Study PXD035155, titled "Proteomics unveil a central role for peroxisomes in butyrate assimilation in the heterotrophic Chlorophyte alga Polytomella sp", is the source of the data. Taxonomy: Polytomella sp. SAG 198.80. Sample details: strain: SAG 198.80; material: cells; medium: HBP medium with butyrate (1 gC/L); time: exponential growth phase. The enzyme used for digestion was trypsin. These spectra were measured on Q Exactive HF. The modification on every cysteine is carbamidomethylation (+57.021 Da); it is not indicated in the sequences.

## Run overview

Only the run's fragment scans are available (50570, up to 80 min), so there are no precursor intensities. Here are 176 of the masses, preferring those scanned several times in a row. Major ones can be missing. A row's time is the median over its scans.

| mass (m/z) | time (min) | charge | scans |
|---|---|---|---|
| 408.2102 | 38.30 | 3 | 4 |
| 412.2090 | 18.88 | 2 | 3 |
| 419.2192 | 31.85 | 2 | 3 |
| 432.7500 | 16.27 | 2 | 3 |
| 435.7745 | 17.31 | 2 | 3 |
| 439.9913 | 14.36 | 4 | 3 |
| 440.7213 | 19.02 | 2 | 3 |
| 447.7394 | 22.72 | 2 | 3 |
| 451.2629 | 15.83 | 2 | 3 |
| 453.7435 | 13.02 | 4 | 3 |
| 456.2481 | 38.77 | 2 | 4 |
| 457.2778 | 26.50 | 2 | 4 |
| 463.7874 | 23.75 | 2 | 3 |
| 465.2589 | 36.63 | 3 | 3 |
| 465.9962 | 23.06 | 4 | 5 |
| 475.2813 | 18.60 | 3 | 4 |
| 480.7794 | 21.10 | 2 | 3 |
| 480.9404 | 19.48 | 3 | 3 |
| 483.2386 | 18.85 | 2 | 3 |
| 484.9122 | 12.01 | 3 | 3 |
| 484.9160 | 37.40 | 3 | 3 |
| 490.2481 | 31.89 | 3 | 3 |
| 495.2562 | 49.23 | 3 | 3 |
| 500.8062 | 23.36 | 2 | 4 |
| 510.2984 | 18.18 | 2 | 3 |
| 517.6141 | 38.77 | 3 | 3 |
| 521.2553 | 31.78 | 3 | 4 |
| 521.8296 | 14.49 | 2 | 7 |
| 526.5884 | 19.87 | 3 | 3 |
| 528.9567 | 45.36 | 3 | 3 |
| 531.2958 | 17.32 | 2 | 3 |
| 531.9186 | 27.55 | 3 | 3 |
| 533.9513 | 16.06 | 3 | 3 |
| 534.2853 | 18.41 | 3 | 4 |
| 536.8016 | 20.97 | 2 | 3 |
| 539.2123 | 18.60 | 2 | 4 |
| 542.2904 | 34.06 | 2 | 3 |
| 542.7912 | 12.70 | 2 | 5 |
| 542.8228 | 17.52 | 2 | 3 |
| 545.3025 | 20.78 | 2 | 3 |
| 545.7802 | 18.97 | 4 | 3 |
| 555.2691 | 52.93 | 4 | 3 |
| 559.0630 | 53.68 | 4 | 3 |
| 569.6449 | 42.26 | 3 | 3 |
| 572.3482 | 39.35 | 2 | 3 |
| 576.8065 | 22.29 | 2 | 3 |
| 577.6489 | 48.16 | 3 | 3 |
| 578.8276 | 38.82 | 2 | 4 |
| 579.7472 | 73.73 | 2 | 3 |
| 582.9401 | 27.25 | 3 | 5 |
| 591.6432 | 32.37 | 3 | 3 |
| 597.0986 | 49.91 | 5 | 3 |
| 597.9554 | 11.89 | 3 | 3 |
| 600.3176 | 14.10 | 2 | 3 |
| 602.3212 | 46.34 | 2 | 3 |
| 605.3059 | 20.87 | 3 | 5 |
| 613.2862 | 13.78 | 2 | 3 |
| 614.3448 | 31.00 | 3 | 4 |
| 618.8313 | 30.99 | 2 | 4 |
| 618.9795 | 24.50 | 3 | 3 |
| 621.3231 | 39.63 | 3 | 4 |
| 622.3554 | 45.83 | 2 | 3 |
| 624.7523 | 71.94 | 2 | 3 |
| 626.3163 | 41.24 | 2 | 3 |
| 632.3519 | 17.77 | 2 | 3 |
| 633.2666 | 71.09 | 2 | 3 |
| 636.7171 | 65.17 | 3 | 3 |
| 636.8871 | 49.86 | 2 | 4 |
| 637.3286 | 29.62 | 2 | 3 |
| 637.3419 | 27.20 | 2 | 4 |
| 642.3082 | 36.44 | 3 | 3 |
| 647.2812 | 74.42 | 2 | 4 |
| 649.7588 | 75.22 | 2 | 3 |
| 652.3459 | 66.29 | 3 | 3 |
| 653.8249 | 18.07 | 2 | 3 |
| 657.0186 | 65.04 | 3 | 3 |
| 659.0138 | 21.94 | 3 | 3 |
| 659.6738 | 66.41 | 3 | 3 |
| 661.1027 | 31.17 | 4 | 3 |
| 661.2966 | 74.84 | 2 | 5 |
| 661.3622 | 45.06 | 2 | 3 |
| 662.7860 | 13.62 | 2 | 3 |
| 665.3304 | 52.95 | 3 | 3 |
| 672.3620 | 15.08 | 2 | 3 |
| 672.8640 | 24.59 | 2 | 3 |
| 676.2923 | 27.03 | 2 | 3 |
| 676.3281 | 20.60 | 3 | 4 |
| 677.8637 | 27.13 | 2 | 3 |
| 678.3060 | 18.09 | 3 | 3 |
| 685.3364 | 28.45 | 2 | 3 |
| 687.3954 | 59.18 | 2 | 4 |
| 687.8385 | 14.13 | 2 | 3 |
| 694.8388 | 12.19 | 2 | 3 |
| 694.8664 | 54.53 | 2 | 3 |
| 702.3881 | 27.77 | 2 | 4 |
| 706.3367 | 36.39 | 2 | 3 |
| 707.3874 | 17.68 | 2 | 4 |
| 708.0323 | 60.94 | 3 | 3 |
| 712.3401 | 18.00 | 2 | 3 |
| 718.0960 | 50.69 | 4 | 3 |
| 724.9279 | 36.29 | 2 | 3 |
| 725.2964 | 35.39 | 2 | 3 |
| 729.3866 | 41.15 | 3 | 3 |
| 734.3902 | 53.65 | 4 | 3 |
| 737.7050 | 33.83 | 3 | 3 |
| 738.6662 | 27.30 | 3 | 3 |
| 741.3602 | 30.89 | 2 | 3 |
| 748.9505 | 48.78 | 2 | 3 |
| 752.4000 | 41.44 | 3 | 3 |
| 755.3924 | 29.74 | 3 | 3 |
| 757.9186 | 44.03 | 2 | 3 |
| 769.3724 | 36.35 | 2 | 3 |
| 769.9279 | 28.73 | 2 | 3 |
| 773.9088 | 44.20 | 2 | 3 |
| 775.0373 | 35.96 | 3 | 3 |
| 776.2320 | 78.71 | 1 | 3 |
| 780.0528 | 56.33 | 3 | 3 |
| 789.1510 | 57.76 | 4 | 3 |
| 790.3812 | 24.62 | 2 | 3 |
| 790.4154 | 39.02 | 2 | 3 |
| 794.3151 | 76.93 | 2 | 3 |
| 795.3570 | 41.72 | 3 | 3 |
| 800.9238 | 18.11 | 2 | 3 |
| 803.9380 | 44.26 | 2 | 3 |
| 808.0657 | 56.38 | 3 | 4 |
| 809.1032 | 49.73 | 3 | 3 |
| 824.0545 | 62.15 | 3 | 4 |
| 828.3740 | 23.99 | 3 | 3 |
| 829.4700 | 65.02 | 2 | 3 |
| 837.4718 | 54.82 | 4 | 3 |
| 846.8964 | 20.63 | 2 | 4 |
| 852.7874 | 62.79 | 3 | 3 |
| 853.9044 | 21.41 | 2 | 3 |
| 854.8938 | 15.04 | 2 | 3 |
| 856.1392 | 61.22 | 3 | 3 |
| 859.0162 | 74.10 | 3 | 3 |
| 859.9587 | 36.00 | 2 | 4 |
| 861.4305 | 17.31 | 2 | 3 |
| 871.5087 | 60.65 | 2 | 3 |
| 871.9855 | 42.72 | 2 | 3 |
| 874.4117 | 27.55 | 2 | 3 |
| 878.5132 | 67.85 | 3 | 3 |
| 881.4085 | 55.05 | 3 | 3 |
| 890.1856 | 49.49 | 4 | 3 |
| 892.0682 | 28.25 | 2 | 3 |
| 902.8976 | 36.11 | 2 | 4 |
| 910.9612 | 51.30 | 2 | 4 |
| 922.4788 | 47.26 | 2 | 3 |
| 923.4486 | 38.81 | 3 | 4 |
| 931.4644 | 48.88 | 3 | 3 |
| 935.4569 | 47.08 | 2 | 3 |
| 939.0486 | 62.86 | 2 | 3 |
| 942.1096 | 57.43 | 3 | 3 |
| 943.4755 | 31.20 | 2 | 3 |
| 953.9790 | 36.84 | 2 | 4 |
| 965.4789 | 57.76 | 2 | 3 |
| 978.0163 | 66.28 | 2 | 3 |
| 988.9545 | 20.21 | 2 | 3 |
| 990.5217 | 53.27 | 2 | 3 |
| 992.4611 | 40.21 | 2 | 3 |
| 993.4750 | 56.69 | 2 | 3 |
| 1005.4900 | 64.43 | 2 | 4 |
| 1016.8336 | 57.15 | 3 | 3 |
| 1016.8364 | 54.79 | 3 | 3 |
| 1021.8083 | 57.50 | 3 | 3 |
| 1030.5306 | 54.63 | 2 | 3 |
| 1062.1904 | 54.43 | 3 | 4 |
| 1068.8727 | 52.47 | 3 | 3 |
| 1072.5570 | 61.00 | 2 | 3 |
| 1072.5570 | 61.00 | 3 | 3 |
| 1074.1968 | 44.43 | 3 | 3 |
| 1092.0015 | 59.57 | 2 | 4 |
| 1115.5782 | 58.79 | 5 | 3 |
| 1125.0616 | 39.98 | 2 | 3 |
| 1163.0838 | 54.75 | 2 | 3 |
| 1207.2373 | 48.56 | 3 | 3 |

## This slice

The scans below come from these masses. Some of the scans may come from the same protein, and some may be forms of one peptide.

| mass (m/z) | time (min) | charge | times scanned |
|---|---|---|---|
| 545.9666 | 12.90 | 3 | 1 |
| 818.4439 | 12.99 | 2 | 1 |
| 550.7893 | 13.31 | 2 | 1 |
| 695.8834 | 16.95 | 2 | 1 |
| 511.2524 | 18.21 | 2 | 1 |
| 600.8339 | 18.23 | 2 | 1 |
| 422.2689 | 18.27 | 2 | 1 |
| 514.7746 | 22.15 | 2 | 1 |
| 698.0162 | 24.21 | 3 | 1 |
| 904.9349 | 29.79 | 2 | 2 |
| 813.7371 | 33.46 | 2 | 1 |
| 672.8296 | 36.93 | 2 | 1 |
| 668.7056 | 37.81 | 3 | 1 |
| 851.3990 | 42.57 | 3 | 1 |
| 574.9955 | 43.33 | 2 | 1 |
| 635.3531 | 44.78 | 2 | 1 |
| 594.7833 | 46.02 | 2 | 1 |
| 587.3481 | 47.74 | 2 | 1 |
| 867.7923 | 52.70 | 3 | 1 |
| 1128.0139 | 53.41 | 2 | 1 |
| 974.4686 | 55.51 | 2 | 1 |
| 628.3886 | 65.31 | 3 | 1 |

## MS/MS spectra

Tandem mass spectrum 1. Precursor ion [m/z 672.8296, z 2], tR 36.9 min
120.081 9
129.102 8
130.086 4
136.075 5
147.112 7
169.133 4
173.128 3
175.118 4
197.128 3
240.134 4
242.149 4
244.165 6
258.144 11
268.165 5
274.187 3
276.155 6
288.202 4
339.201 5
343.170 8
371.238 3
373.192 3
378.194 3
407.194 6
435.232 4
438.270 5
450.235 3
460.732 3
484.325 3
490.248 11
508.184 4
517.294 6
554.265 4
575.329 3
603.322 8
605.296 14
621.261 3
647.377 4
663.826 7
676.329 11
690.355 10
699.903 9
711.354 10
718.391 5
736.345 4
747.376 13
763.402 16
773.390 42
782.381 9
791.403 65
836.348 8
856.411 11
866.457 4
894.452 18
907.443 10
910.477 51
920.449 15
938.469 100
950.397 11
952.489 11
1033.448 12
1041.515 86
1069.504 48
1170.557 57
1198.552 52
Candidate: RADFLSTFMEK (fairly high, 90%)
Peak labels: 120.081 -> F immonium | 129.102 -> y1-H2O | 130.086 -> y1-NH3 | 147.112 -> y1 | 258.144 -> y2-H2O | 276.155 -> y2 | 343.170 -> b3 | 407.194 -> y3 | 460.732 -> b8-H2O²⁺ | 554.265 -> y4 | 575.329 -> a5 | 603.322 -> b5 | 663.826 -> p-H2O²⁺ | 690.355 -> b6 | 763.402 -> a7 | 773.390 -> b7-H2O | 791.403 -> b7 | 910.477 -> a8 | 938.469 -> b8 | 1041.515 -> a9 | 1069.504 -> b9 | 1170.557 -> a10 | 1198.552 -> b10

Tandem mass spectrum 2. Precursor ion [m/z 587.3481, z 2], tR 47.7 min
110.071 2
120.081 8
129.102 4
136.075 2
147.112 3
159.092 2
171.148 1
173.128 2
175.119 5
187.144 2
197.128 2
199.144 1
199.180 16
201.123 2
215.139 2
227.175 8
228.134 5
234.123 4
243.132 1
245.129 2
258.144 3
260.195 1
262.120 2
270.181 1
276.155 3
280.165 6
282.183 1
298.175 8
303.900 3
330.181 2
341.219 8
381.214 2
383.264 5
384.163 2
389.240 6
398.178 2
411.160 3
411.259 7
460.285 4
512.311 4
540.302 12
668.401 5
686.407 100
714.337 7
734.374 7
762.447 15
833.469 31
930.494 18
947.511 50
Candidate: LLNFPSLLEK (high, 99%)
Peak labels: 120.081 -> F immonium | 129.102 -> y1-H2O | 147.112 -> y1 | 173.128 -> internal SL-CO | 199.180 -> a2 | 201.123 -> internal SL | 215.139 -> internal LE-CO | 227.175 -> b2 | 228.134 -> internal LN | 234.123 -> internal NF-CO | 243.132 -> internal LE | 245.129 -> internal FP | 258.144 -> y2-H2O | 262.120 -> internal NF | 276.155 -> y2 | 280.165 -> internal PSL-H2O | 298.175 -> internal PSL | 341.219 -> b3 | 389.240 -> y3 | 411.259 -> internal PSLL | 540.302 -> internal PSLLE | 668.401 -> y6-H2O | 686.407 -> y6 | 833.469 -> y7 | 930.494 -> y8-NH3 | 947.511 -> y8

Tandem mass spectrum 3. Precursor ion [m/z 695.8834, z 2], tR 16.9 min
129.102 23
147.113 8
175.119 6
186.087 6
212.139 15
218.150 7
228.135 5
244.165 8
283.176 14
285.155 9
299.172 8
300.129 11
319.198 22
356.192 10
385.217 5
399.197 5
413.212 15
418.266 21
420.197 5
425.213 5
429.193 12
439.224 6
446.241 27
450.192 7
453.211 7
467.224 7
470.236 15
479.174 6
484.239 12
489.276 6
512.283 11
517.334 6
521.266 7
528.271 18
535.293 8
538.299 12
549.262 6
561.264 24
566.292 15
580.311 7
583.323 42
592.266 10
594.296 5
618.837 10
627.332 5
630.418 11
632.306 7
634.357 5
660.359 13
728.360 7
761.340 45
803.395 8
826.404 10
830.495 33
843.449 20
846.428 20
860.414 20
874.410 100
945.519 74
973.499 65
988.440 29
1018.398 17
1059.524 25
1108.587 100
Candidate: not identified

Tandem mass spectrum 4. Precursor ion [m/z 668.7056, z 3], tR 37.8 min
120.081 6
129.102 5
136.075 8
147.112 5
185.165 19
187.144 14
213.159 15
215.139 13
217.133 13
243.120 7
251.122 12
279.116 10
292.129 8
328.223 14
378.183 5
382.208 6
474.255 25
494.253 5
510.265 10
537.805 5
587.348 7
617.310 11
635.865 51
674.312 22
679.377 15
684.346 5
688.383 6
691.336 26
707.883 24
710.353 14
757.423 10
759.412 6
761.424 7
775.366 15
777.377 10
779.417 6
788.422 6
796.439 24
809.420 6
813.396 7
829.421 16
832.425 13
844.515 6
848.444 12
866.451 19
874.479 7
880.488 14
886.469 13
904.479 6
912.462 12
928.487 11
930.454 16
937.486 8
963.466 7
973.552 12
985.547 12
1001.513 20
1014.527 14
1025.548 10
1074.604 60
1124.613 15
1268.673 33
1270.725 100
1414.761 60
Candidate: IVMFVGSPVTEEKEVLVK (high, 99%)
Peak labels: 120.081 -> F immonium | 129.102 -> y1-H2O | 147.112 -> y1 | 185.165 -> a2 | 213.159 -> b2 | 251.122 -> internal MF-CO | 279.116 -> internal MF | 378.183 -> internal VMF | 537.805 -> y9²⁺ | 587.348 -> y10²⁺ | 635.865 -> y11²⁺ | 679.377 -> y12²⁺ | 707.883 -> y13²⁺ | 757.423 -> y14²⁺ | 844.515 -> y7 | 937.486 -> y17-NH3²⁺ | 973.552 -> y8 | 1074.604 -> y9 | 1270.725 -> y11 | 1414.761 -> y13

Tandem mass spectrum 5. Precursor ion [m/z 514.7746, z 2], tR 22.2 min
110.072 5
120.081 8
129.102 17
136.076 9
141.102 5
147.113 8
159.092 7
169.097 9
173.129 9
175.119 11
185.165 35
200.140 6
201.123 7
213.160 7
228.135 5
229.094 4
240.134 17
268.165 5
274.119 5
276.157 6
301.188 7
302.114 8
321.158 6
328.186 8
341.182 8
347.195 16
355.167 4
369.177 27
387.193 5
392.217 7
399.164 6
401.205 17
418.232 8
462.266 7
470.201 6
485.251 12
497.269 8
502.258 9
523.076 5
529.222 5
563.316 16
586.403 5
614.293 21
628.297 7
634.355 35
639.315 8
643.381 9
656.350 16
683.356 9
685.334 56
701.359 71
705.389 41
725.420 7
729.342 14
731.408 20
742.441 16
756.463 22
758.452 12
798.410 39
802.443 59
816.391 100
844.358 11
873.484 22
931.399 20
Candidate: LVDWPAAEK (high, 99%)
Peak labels: 129.102 -> y1-H2O | 147.113 -> y1 | 159.092 -> W immonium | 185.165 -> a2 | 213.160 -> b2 | 240.134 -> internal PAA | 276.157 -> y2 | 328.186 -> b3 | 347.195 -> y3 | 369.177 -> internal PAAE | 399.164 -> internal DWP | 401.205 -> y4-NH3 | 418.232 -> y4 | 470.201 -> internal DWPA | 497.269 -> y5-H2O | 683.356 -> y6-H2O | 701.359 -> y6 | 816.391 -> y7

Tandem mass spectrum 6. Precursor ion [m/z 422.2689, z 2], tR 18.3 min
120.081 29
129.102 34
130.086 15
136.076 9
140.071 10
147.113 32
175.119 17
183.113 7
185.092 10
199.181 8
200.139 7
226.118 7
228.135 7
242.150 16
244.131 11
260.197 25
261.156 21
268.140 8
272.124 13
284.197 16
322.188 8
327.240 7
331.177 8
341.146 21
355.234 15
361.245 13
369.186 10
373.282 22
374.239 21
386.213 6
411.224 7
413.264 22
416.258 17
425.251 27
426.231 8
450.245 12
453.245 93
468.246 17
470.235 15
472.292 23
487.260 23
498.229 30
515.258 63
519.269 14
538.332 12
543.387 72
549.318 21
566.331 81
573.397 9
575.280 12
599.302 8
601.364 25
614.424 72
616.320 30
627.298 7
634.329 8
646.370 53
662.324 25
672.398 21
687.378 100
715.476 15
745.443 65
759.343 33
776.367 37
Candidate: QTAGLLIK (high, 99%)
Peak labels: 129.102 -> y1-H2O | 130.086 -> y1-NH3 | 147.113 -> y1 | 242.150 -> internal AGL | 260.197 -> y2 | 284.197 -> internal GLL | 341.146 -> b4-NH3 | 355.234 -> internal AGLL | 373.282 -> y3 | 413.264 -> p-H2O²⁺ | 453.245 -> b5-H2O | 543.387 -> y5 | 566.331 -> b6-H2O | 614.424 -> y6 | 715.476 -> y7

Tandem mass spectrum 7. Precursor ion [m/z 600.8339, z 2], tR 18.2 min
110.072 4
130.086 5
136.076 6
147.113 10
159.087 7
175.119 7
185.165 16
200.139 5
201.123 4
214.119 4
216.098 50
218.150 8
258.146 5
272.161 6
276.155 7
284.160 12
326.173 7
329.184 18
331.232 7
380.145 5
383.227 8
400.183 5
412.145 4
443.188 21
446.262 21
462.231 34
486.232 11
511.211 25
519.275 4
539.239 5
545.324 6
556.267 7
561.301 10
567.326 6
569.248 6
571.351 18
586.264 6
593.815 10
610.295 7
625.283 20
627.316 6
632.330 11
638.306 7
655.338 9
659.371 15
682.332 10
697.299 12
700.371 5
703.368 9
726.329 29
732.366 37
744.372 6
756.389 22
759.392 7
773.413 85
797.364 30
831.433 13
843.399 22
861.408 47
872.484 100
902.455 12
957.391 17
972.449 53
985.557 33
Candidate: TNIVNNVDIAK (high, 99%)
Peak labels: 130.086 -> y1-NH3 | 147.113 -> y1 | 200.139 -> y2-H2O | 201.123 -> y2-NH3 | 216.098 -> b2 | 218.150 -> y2 | 329.184 -> b3 | 331.232 -> y3 | 443.188 -> internal NNVD | 446.262 -> y4 | 545.324 -> y5 | 659.371 -> y6 | 756.389 -> y7-NH3 | 773.413 -> y7 | 872.484 -> y8 | 985.557 -> y9
Probably mixed in: VLQEGNVWEK/2 at m/z 601.31, with 276.155 -> y2 | 462.231 -> y3 | 561.301 -> y4 | 732.366 -> y6 | 861.408 -> y7

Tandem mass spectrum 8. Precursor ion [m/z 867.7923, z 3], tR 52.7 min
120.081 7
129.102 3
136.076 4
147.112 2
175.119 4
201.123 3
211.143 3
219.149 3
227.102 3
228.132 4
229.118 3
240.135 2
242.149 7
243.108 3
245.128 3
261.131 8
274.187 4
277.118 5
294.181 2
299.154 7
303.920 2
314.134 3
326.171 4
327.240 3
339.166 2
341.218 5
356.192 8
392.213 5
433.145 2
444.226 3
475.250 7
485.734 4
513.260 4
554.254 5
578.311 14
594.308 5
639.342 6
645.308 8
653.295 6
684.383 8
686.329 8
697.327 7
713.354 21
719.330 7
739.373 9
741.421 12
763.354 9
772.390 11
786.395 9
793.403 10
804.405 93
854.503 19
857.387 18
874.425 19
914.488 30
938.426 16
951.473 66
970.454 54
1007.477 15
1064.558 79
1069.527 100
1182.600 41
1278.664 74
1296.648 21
Candidate: FEIDTHNIVINQIIFPESVGTSK (high, 99%)
Peak labels: 120.081 -> F immonium | 129.102 -> y1-H2O | 147.112 -> y1 | 201.123 -> internal ID-CO | 227.102 -> internal PE | 228.132 -> internal NI | 229.118 -> internal ID | 242.149 -> internal QI | 243.108 -> internal NQ | 245.128 -> internal FP | 277.118 -> b2 | 314.134 -> internal PES | 356.192 -> internal INQ | 392.213 -> y4 | 485.734 -> b8²⁺ | 578.311 -> y6 | 786.395 -> y8-H2O | 804.405 -> y8 | 951.473 -> y9 | 970.454 -> b8 | 1064.558 -> y10 | 1069.527 -> b9 | 1182.600 -> b10 | 1296.648 -> b11

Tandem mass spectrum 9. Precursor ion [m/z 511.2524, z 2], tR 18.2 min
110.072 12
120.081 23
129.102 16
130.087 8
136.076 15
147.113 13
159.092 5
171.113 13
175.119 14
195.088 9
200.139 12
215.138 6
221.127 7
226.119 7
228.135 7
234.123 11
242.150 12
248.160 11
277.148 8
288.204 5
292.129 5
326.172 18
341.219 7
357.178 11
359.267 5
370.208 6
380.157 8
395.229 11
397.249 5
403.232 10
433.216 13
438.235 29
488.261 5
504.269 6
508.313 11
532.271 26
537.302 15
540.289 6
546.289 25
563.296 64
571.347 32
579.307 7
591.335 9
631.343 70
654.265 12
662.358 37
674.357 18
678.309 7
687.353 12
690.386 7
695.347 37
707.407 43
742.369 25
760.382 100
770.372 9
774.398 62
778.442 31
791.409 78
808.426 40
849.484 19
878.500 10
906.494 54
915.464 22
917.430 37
Candidate: NFEVEVER (high, 99%)
Peak labels: 120.081 -> F immonium | 175.119 -> y1 | 234.123 -> a2 | 403.232 -> y3 | 532.271 -> y4 | 631.343 -> y5 | 742.369 -> y6-H2O | 760.382 -> y6
Probably mixed in: LGAAGLVYQK/2 at m/z 510.30, with 147.113 -> y1 | 171.113 -> b2 | 242.150 -> b3 | 370.208 -> b5 | 438.235 -> y3 | 537.302 -> y4 | 707.407 -> y6 | 778.442 -> y7 | 849.484 -> y8

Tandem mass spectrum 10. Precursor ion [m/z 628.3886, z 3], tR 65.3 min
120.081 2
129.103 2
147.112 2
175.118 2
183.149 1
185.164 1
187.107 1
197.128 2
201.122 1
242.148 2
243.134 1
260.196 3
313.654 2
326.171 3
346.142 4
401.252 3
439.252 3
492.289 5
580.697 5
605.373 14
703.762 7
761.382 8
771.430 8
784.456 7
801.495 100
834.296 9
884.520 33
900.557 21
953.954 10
Candidate: GFKPLDILVVPVIGIFR (fairly high, 90%)
Peak labels: 120.081 -> F immonium | 175.118 -> y1 | 197.128 -> internal VP | 326.171 -> internal PLD | 401.252 -> y7²⁺ | 439.252 -> internal PLDI | 492.289 -> y4 | 605.373 -> y5 | 771.430 -> b7 | 784.456 -> y7-NH3 | 801.495 -> y7 | 884.520 -> b8 | 900.557 -> y8

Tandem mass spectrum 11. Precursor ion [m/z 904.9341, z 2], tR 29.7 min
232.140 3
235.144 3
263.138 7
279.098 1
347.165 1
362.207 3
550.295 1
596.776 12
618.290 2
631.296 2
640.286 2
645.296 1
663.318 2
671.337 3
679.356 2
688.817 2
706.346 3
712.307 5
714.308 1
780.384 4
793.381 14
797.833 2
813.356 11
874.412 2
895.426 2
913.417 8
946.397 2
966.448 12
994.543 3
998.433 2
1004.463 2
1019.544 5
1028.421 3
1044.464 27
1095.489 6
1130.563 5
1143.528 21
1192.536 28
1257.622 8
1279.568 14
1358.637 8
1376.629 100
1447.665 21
Candidate: VYVAPSPEGETEEVFR (high, 99%)
Peak labels: 235.144 -> a2 | 263.138 -> b2 | 362.207 -> b3 | 550.295 -> y4 | 596.776 -> y10²⁺ | 640.286 -> y11²⁺ | 688.817 -> y12²⁺ | 780.384 -> y6 | 966.448 -> y8 | 1095.489 -> y9 | 1192.536 -> y10 | 1279.568 -> y11 | 1376.629 -> y12 | 1447.665 -> y13

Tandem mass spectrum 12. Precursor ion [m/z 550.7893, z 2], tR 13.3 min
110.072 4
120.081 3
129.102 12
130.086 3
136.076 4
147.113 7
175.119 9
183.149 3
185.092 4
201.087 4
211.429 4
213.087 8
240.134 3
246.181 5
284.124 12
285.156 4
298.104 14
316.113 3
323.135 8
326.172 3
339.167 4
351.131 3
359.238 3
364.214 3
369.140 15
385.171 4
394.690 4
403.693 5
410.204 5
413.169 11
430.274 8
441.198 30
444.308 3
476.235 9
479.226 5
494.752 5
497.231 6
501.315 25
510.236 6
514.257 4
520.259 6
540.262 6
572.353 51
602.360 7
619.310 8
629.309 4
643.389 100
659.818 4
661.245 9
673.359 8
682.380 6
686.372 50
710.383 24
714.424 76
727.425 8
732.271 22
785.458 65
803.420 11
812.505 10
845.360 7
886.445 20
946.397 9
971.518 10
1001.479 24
Candidate: EGEAAAAAAIAR (high, 99%)
Peak labels: 175.119 -> y1 | 201.087 -> internal EA | 285.156 -> internal AAAA | 298.104 -> b3-H2O | 316.113 -> b3 | 359.238 -> y3 | 369.140 -> b4-H2O | 430.274 -> y4 | 501.315 -> y5 | 572.353 -> y6 | 643.389 -> y7 | 714.424 -> y8 | 785.458 -> y9 | 971.518 -> y11

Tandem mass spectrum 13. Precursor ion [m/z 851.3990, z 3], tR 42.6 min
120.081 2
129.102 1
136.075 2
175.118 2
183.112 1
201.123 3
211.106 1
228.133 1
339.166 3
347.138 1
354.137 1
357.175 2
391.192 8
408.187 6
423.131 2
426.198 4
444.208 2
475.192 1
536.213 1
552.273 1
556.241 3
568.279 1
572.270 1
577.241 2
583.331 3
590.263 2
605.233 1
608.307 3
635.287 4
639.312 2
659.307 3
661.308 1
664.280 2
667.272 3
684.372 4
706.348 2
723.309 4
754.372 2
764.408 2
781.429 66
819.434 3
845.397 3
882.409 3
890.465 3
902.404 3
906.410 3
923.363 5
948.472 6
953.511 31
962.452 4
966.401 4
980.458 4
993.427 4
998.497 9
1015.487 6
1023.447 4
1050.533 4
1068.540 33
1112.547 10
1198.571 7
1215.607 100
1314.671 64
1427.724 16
Candidate: EVQSMQFDCIVFDTAPTGHTLR (fairly high, 90%)
Peak labels: 120.081 -> F immonium | 175.118 -> y1 | 201.123 -> a2 | 211.106 -> b2-H2O | 228.133 -> internal VQ | 339.166 -> b3-H2O | 347.138 -> internal QSM | 357.175 -> b3 | 423.131 -> internal FDC | 426.198 -> b4-H2O | 444.208 -> b4 | 475.192 -> internal QSMQ | 536.213 -> internal FDCI | 583.331 -> y5 | 608.307 -> y11²⁺ | 684.372 -> y6 | 764.408 -> y7-NH3 | 781.429 -> y7 | 845.397 -> p-H2O³⁺ | 953.511 -> y9 | 1050.533 -> y10-H2O | 1068.540 -> y10 | 1198.571 -> y11-NH3 | 1215.607 -> y11 | 1314.671 -> y12

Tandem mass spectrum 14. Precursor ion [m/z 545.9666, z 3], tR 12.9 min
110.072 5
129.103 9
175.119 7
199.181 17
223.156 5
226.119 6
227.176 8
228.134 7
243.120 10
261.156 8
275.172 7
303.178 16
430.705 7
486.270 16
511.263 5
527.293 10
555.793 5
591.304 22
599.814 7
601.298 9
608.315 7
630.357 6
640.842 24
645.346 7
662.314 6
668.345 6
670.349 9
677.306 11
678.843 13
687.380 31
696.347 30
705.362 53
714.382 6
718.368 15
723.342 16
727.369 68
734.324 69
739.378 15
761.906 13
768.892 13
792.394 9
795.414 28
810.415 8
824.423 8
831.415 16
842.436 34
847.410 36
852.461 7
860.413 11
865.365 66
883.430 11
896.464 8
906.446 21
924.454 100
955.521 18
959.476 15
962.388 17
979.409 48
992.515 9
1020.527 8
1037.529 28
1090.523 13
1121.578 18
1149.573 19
Candidate: LLEVAARPDANPQNK (high, 99%)
Peak labels: 129.103 -> y1-H2O | 199.181 -> a2 | 227.176 -> b2 | 261.156 -> y2 | 486.270 -> y4 | 511.263 -> y9-H2O²⁺ | 555.793 -> y10²⁺ | 591.304 -> y11²⁺ | 640.842 -> y12²⁺ | 696.347 -> y13-H2O²⁺ | 705.362 -> y13²⁺ | 761.906 -> y14²⁺ | 883.430 -> y8
Probably mixed in: HIQLPEEAR/2 at m/z 546.79, with 175.119 -> y1 | 601.298 -> y5 | 714.382 -> y6 | 842.436 -> y7 | 955.521 -> y8

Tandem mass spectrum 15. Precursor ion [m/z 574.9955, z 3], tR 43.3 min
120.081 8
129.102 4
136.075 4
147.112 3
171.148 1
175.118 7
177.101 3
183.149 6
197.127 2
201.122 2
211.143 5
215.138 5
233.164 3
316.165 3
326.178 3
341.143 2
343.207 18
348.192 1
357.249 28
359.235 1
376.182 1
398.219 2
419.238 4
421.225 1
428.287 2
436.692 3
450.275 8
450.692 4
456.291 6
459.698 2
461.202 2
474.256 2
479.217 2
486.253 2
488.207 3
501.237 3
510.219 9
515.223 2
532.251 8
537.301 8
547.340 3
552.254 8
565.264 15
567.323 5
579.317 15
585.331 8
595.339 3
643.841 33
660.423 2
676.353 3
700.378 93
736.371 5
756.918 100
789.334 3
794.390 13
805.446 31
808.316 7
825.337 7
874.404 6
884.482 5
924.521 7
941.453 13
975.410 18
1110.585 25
Candidate: LPLLEEEVRGVEALR (high, 99%)
Peak labels: 175.118 -> y1 | 183.149 -> a2 | 211.143 -> b2 | 359.235 -> y3 | 450.275 -> y8²⁺ | 537.301 -> y14³⁺ | 579.317 -> y10²⁺ | 643.841 -> y11²⁺ | 700.378 -> y12²⁺ | 756.918 -> y13²⁺ | 805.446 -> y14²⁺

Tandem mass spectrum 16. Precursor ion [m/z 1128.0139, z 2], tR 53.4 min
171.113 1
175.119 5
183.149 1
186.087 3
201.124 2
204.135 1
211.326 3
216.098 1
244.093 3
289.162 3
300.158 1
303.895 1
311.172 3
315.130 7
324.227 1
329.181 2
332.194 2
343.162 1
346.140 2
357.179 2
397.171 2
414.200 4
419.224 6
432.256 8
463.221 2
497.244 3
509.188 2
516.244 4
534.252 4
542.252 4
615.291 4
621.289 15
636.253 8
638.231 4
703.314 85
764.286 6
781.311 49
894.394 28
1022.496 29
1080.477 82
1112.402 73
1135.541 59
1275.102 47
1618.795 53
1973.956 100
Candidate: ADGLGQFGSGWVWLCSDSQGK (high, 99%)
Peak labels: 171.113 -> internal GL | 186.087 -> internal GQ | 204.135 -> y2 | 216.098 -> a3 | 244.093 -> b3 | 329.181 -> a4 | 332.194 -> y3 | 343.162 -> internal DGLG | 357.179 -> b4 | 414.200 -> b5 | 419.224 -> y4 | 516.244 -> y5-H2O | 534.252 -> y5 | 542.252 -> b6 | 621.289 -> y6 | 703.314 -> y12-NH3²⁺ | 764.286 -> y7-NH3 | 781.311 -> y7 | 894.394 -> y8 | 1080.477 -> y9

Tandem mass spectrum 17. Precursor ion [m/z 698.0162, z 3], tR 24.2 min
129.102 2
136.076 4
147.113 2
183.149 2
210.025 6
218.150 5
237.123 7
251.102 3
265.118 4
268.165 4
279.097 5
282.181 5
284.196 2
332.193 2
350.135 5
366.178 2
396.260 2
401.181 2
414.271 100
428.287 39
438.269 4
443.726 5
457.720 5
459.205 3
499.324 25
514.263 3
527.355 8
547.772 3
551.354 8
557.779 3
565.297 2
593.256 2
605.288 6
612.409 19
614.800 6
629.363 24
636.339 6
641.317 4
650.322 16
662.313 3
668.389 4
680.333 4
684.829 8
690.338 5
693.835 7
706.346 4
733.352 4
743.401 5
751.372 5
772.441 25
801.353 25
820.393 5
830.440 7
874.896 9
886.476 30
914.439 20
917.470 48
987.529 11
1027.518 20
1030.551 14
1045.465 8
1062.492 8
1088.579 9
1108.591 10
Candidate: TYVDNLNNQISSNPSLQGK (high, 99%)
Peak labels: 129.102 -> y1-H2O | 136.076 -> Y immonium | 147.113 -> y1 | 237.123 -> a2 | 265.118 -> b2 | 332.193 -> y3 | 593.256 -> b5 | 629.363 -> y6 | 706.346 -> b6 | 743.401 -> y7 | 820.393 -> b7 | 830.440 -> y8 | 917.470 -> y9 | 1030.551 -> y10 | 1045.465 -> b9-NH3 | 1062.492 -> b9

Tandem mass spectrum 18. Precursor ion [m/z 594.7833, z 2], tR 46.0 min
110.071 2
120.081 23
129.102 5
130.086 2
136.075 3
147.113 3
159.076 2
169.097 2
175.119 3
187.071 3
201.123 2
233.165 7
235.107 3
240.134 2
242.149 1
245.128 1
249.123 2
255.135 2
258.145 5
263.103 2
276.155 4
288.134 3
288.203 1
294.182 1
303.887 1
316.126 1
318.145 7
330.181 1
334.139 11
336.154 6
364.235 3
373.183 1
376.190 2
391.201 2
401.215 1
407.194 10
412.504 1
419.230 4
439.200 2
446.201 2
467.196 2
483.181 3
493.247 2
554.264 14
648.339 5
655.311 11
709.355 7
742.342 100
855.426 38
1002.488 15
Against scan 1, this peptide measures about 156.09 Da lighter. Recurring here: scan 1's y1, y2, y3 and y4. Moved by the same mass: scan 1's b3 to 187.071 (b2 here).
Candidate: ADFLSTFMEK (high, 99%)
Peak labels: 120.081 -> F immonium | 129.102 -> y1-H2O | 130.086 -> y1-NH3 | 147.113 -> y1 | 159.076 -> a2 | 187.071 -> b2 | 201.123 -> internal LS | 235.107 -> internal DF-CO | 249.123 -> internal TF | 258.145 -> y2-H2O | 263.103 -> internal DF | 276.155 -> y2 | 316.126 -> b3-H2O | 318.145 -> internal STF-H2O | 334.139 -> b3 | 336.154 -> internal STF | 407.194 -> y3 | 467.196 -> internal STFM | 554.264 -> y4 | 655.311 -> y5 | 742.342 -> y6 | 855.426 -> y7 | 1002.488 -> y8

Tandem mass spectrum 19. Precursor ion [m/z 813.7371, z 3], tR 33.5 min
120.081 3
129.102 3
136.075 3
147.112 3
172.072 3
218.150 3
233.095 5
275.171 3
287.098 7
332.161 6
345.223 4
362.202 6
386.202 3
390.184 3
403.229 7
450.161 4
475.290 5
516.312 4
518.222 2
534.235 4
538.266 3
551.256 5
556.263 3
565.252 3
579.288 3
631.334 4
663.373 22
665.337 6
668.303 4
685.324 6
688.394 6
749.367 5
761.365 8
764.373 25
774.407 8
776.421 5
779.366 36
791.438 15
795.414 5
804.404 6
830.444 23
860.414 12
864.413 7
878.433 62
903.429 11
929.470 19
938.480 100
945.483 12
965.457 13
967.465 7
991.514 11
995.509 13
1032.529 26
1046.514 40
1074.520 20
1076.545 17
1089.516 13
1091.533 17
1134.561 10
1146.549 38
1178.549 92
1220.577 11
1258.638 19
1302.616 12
Candidate: NGDYLPTRFEAQTDAANVISGAK at M+1 (high, 99%)
Peak labels: 120.081 -> F immonium | 129.102 -> y1-H2O | 136.075 -> Y immonium | 147.112 -> y1 | 172.072 -> b2 | 218.150 -> y2 | 275.171 -> y3 | 287.098 -> b3 | 362.202 -> y4 | 450.161 -> b4 | 475.290 -> y5 | 579.288 -> y12-NH3²⁺ | 688.394 -> y7 | 929.470 -> y18-H2O²⁺ | 938.480 -> y18²⁺ | 945.483 -> y10 | 1046.514 -> b9-H2O | 1076.545 -> y20²⁺ | 1146.549 -> b22²⁺

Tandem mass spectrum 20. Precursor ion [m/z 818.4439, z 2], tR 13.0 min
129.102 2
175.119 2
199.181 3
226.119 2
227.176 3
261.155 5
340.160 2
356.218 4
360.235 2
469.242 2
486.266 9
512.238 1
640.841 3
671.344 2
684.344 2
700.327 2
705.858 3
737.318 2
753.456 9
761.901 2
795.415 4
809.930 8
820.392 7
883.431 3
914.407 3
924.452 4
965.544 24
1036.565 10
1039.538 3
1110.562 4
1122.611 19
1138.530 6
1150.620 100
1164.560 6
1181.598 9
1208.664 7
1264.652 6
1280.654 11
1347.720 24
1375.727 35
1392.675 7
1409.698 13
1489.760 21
The same neutral mass as scan 14, in a different charge state and at about the same time. The peaks in common include scan 14's b2, y2, y4, y8, y12²⁺ and y14²⁺.
Candidate: LLEVAARPDANPQNK (high, 99%)
Peak labels: 129.102 -> y1-H2O | 199.181 -> a2 | 226.119 -> internal PQ | 227.176 -> b2 | 261.155 -> y2 | 340.160 -> internal NPQ | 356.218 -> b3 | 469.242 -> y4-NH3 | 486.266 -> y4 | 640.841 -> y12²⁺ | 671.344 -> y6 | 753.456 -> b7 | 761.901 -> y14²⁺ | 809.930 -> p-NH3²⁺ | 883.431 -> y8 | 965.544 -> b9 | 1036.565 -> b10 | 1039.538 -> y9 | 1110.562 -> y10 | 1150.620 -> b11 | 1164.560 -> y11-NH3 | 1181.598 -> y11 | 1280.654 -> y12 | 1375.727 -> b13 | 1392.675 -> y13-NH3 | 1409.698 -> y13 | 1489.760 -> b14

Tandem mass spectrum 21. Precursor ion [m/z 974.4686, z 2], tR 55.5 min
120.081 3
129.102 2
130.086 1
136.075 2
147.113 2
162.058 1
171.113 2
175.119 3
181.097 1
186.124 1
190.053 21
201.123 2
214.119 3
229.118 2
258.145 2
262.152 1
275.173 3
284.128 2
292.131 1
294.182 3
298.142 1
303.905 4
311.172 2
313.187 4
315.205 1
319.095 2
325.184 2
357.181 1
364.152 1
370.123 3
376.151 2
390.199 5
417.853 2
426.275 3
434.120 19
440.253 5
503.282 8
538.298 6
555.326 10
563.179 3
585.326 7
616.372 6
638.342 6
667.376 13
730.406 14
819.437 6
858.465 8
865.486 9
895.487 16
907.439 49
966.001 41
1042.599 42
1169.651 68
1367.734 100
Candidate: [Acetyl]-M[Oxidation]EDFPTPTLQNILDQK (high, 99%)
Peak labels: 120.081 -> F immonium | 129.102 -> y1-H2O | 130.086 -> y1-NH3 | 147.113 -> y1 | 162.058 -> a1 | 190.053 -> b1 | 201.123 -> internal LD-CO | 229.118 -> internal LD | 258.145 -> y2-NH3 | 275.173 -> y2 | 319.095 -> b2 | 370.123 -> b3-CH4SO | 390.199 -> y3 | 434.120 -> b3 | 440.253 -> internal PTLQ | 503.282 -> y4 | 563.179 -> b4-H2O | 585.326 -> y10²⁺ | 616.372 -> y5 | 667.376 -> internal PTLQNI | 730.406 -> y6 | 858.465 -> y7 | 1169.651 -> y10 | 1367.734 -> y12

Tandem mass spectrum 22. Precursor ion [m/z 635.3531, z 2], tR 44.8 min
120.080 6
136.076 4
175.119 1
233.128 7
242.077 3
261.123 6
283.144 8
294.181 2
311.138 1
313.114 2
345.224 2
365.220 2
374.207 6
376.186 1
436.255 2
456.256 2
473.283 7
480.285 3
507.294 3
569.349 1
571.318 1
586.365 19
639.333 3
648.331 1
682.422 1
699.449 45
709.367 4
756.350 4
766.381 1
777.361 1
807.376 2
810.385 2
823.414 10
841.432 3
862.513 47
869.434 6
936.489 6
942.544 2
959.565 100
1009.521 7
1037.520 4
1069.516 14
Candidate: FYPYLIQGLR (high, 99%)
Peak labels: 120.080 -> F immonium | 136.076 -> Y immonium | 175.119 -> y1 | 233.128 -> internal YP-CO | 261.123 -> internal YP | 283.144 -> a2 | 311.138 -> b2 | 345.224 -> y3 | 374.207 -> internal PYL | 456.256 -> y4-NH3 | 473.283 -> y4 | 480.285 -> y8²⁺ | 586.365 -> y5 | 682.422 -> y6-NH3 | 699.449 -> y6 | 862.513 -> y7 | 942.544 -> y8-NH3 | 959.565 -> y8

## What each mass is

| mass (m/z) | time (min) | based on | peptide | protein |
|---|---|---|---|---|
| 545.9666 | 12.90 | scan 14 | LLEVAARPDANPQNK | Importin N-terminal domain-containing protein (A0A7S0VBW1) |
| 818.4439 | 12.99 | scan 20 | LLEVAARPDANPQNK | Importin N-terminal domain-containing protein (A0A7S0VBW1) |
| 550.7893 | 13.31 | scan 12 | EGEAAAAAAIAR | 26S proteasome non-ATPase regulatory subunit 4 homolog (A0A7S0UUQ9) |
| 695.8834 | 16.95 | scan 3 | unknown | - |
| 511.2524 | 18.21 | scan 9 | NFEVEVER | Importin N-terminal domain-containing protein (A0A7S0VBW1) |
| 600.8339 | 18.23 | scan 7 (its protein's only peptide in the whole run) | TNIVNNVDIAK | Translation initiation factor IF2/IF5 domain-containing protein (A0A7S0V1M0) (rests on one peptide) |
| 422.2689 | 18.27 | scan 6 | QTAGLLIK | Importin N-terminal domain-containing protein (A0A7S0VBW1) |
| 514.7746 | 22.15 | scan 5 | LVDWPAAEK | superoxide dismutase (A0A7S0VK88) |
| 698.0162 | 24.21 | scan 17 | TYVDNLNNQISSNPSLQGK | superoxide dismutase (A0A7S0VK88) |
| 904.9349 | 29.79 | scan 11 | VYVAPSPEGETEEVFR | ArsA/GET3 Anion-transporting ATPase-like domain-containing protein (A0A7S0UTW4) |
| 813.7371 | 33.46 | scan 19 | NGDYLPTRFEAQTDAANVISGAK at M+1 | 26S proteasome non-ATPase regulatory subunit 4 homolog (A0A7S0UUQ9) |
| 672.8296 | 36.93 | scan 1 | RADFLSTFMEK | superoxide dismutase (A0A7S0VK88) |
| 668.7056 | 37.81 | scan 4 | IVMFVGSPVTEEKEVLVK | 26S proteasome non-ATPase regulatory subunit 4 homolog (A0A7S0UUQ9) |
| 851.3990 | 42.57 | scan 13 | EVQSMQFDCIVFDTAPTGHTLR | ArsA/GET3 Anion-transporting ATPase-like domain-containing protein (A0A7S0UTW4) |
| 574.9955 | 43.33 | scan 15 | LPLLEEEVRGVEALR | ArsA/GET3 Anion-transporting ATPase-like domain-containing protein (A0A7S0UTW4) |
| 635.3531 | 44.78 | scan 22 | FYPYLIQGLR | Importin N-terminal domain-containing protein (A0A7S0VBW1) |
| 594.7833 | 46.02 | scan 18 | ADFLSTFMEK | superoxide dismutase (A0A7S0VK88) |
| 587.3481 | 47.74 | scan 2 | LLNFPSLLEK | ArsA/GET3 Anion-transporting ATPase-like domain-containing protein (A0A7S0UTW4) |
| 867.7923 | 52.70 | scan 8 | FEIDTHNIVINQIIFPESVGTSK | ArsA/GET3 Anion-transporting ATPase-like domain-containing protein (A0A7S0UTW4) |
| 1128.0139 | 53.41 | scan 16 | ADGLGQFGSGWVWLCSDSQGK | superoxide dismutase (A0A7S0VK88) |
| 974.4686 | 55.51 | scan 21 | [Acetyl]-M[Oxidation]EDFPTPTLQNILDQK | ArsA/GET3 Anion-transporting ATPase-like domain-containing protein (A0A7S0UTW4) |
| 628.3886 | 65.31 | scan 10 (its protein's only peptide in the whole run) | GFKPLDILVVPVIGIFR | Uncharacterized protein (A0A7S0VEP7) (rests on one peptide) |

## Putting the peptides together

- Scans 1, 5, 16, 17 and 18: 5 peptides of superoxide dismutase (PPAR00522_LOCUS19972, A0A7S0VK88, Polytomella parva). These scans cover residues 106-124, 191-211 and 249-268 of its 281 residues.
- Scans 2, 8, 11, 13, 15 and 21: 6 peptides of ArsA/GET3 Anion-transporting ATPase-like domain-containing protein (PPAR00522_LOCUS7764, A0A7S0UTW4, Polytomella parva). These scans cover residues 1-16, 128-159, 246-268, 296-310 and 319-334 of its 353 residues.
- Scans 4, 12 and 19: 3 peptides of 26S proteasome non-ATPase regulatory subunit 4 homolog (PPAR00522_LOCUS6014, A0A7S0UUQ9, Polytomella parva). These scans cover residues 16-38, 107-124 and 236-247 of its 441 residues.
- Scans 6, 9, 14, 20 and 22: 4 peptides of Importin N-terminal domain-containing protein (PPAR00522_LOCUS17982, A0A7S0VBW1, Polytomella parva). These scans cover residues 63-70, 217-224, 511-525 and 655-664 of its 899 residues.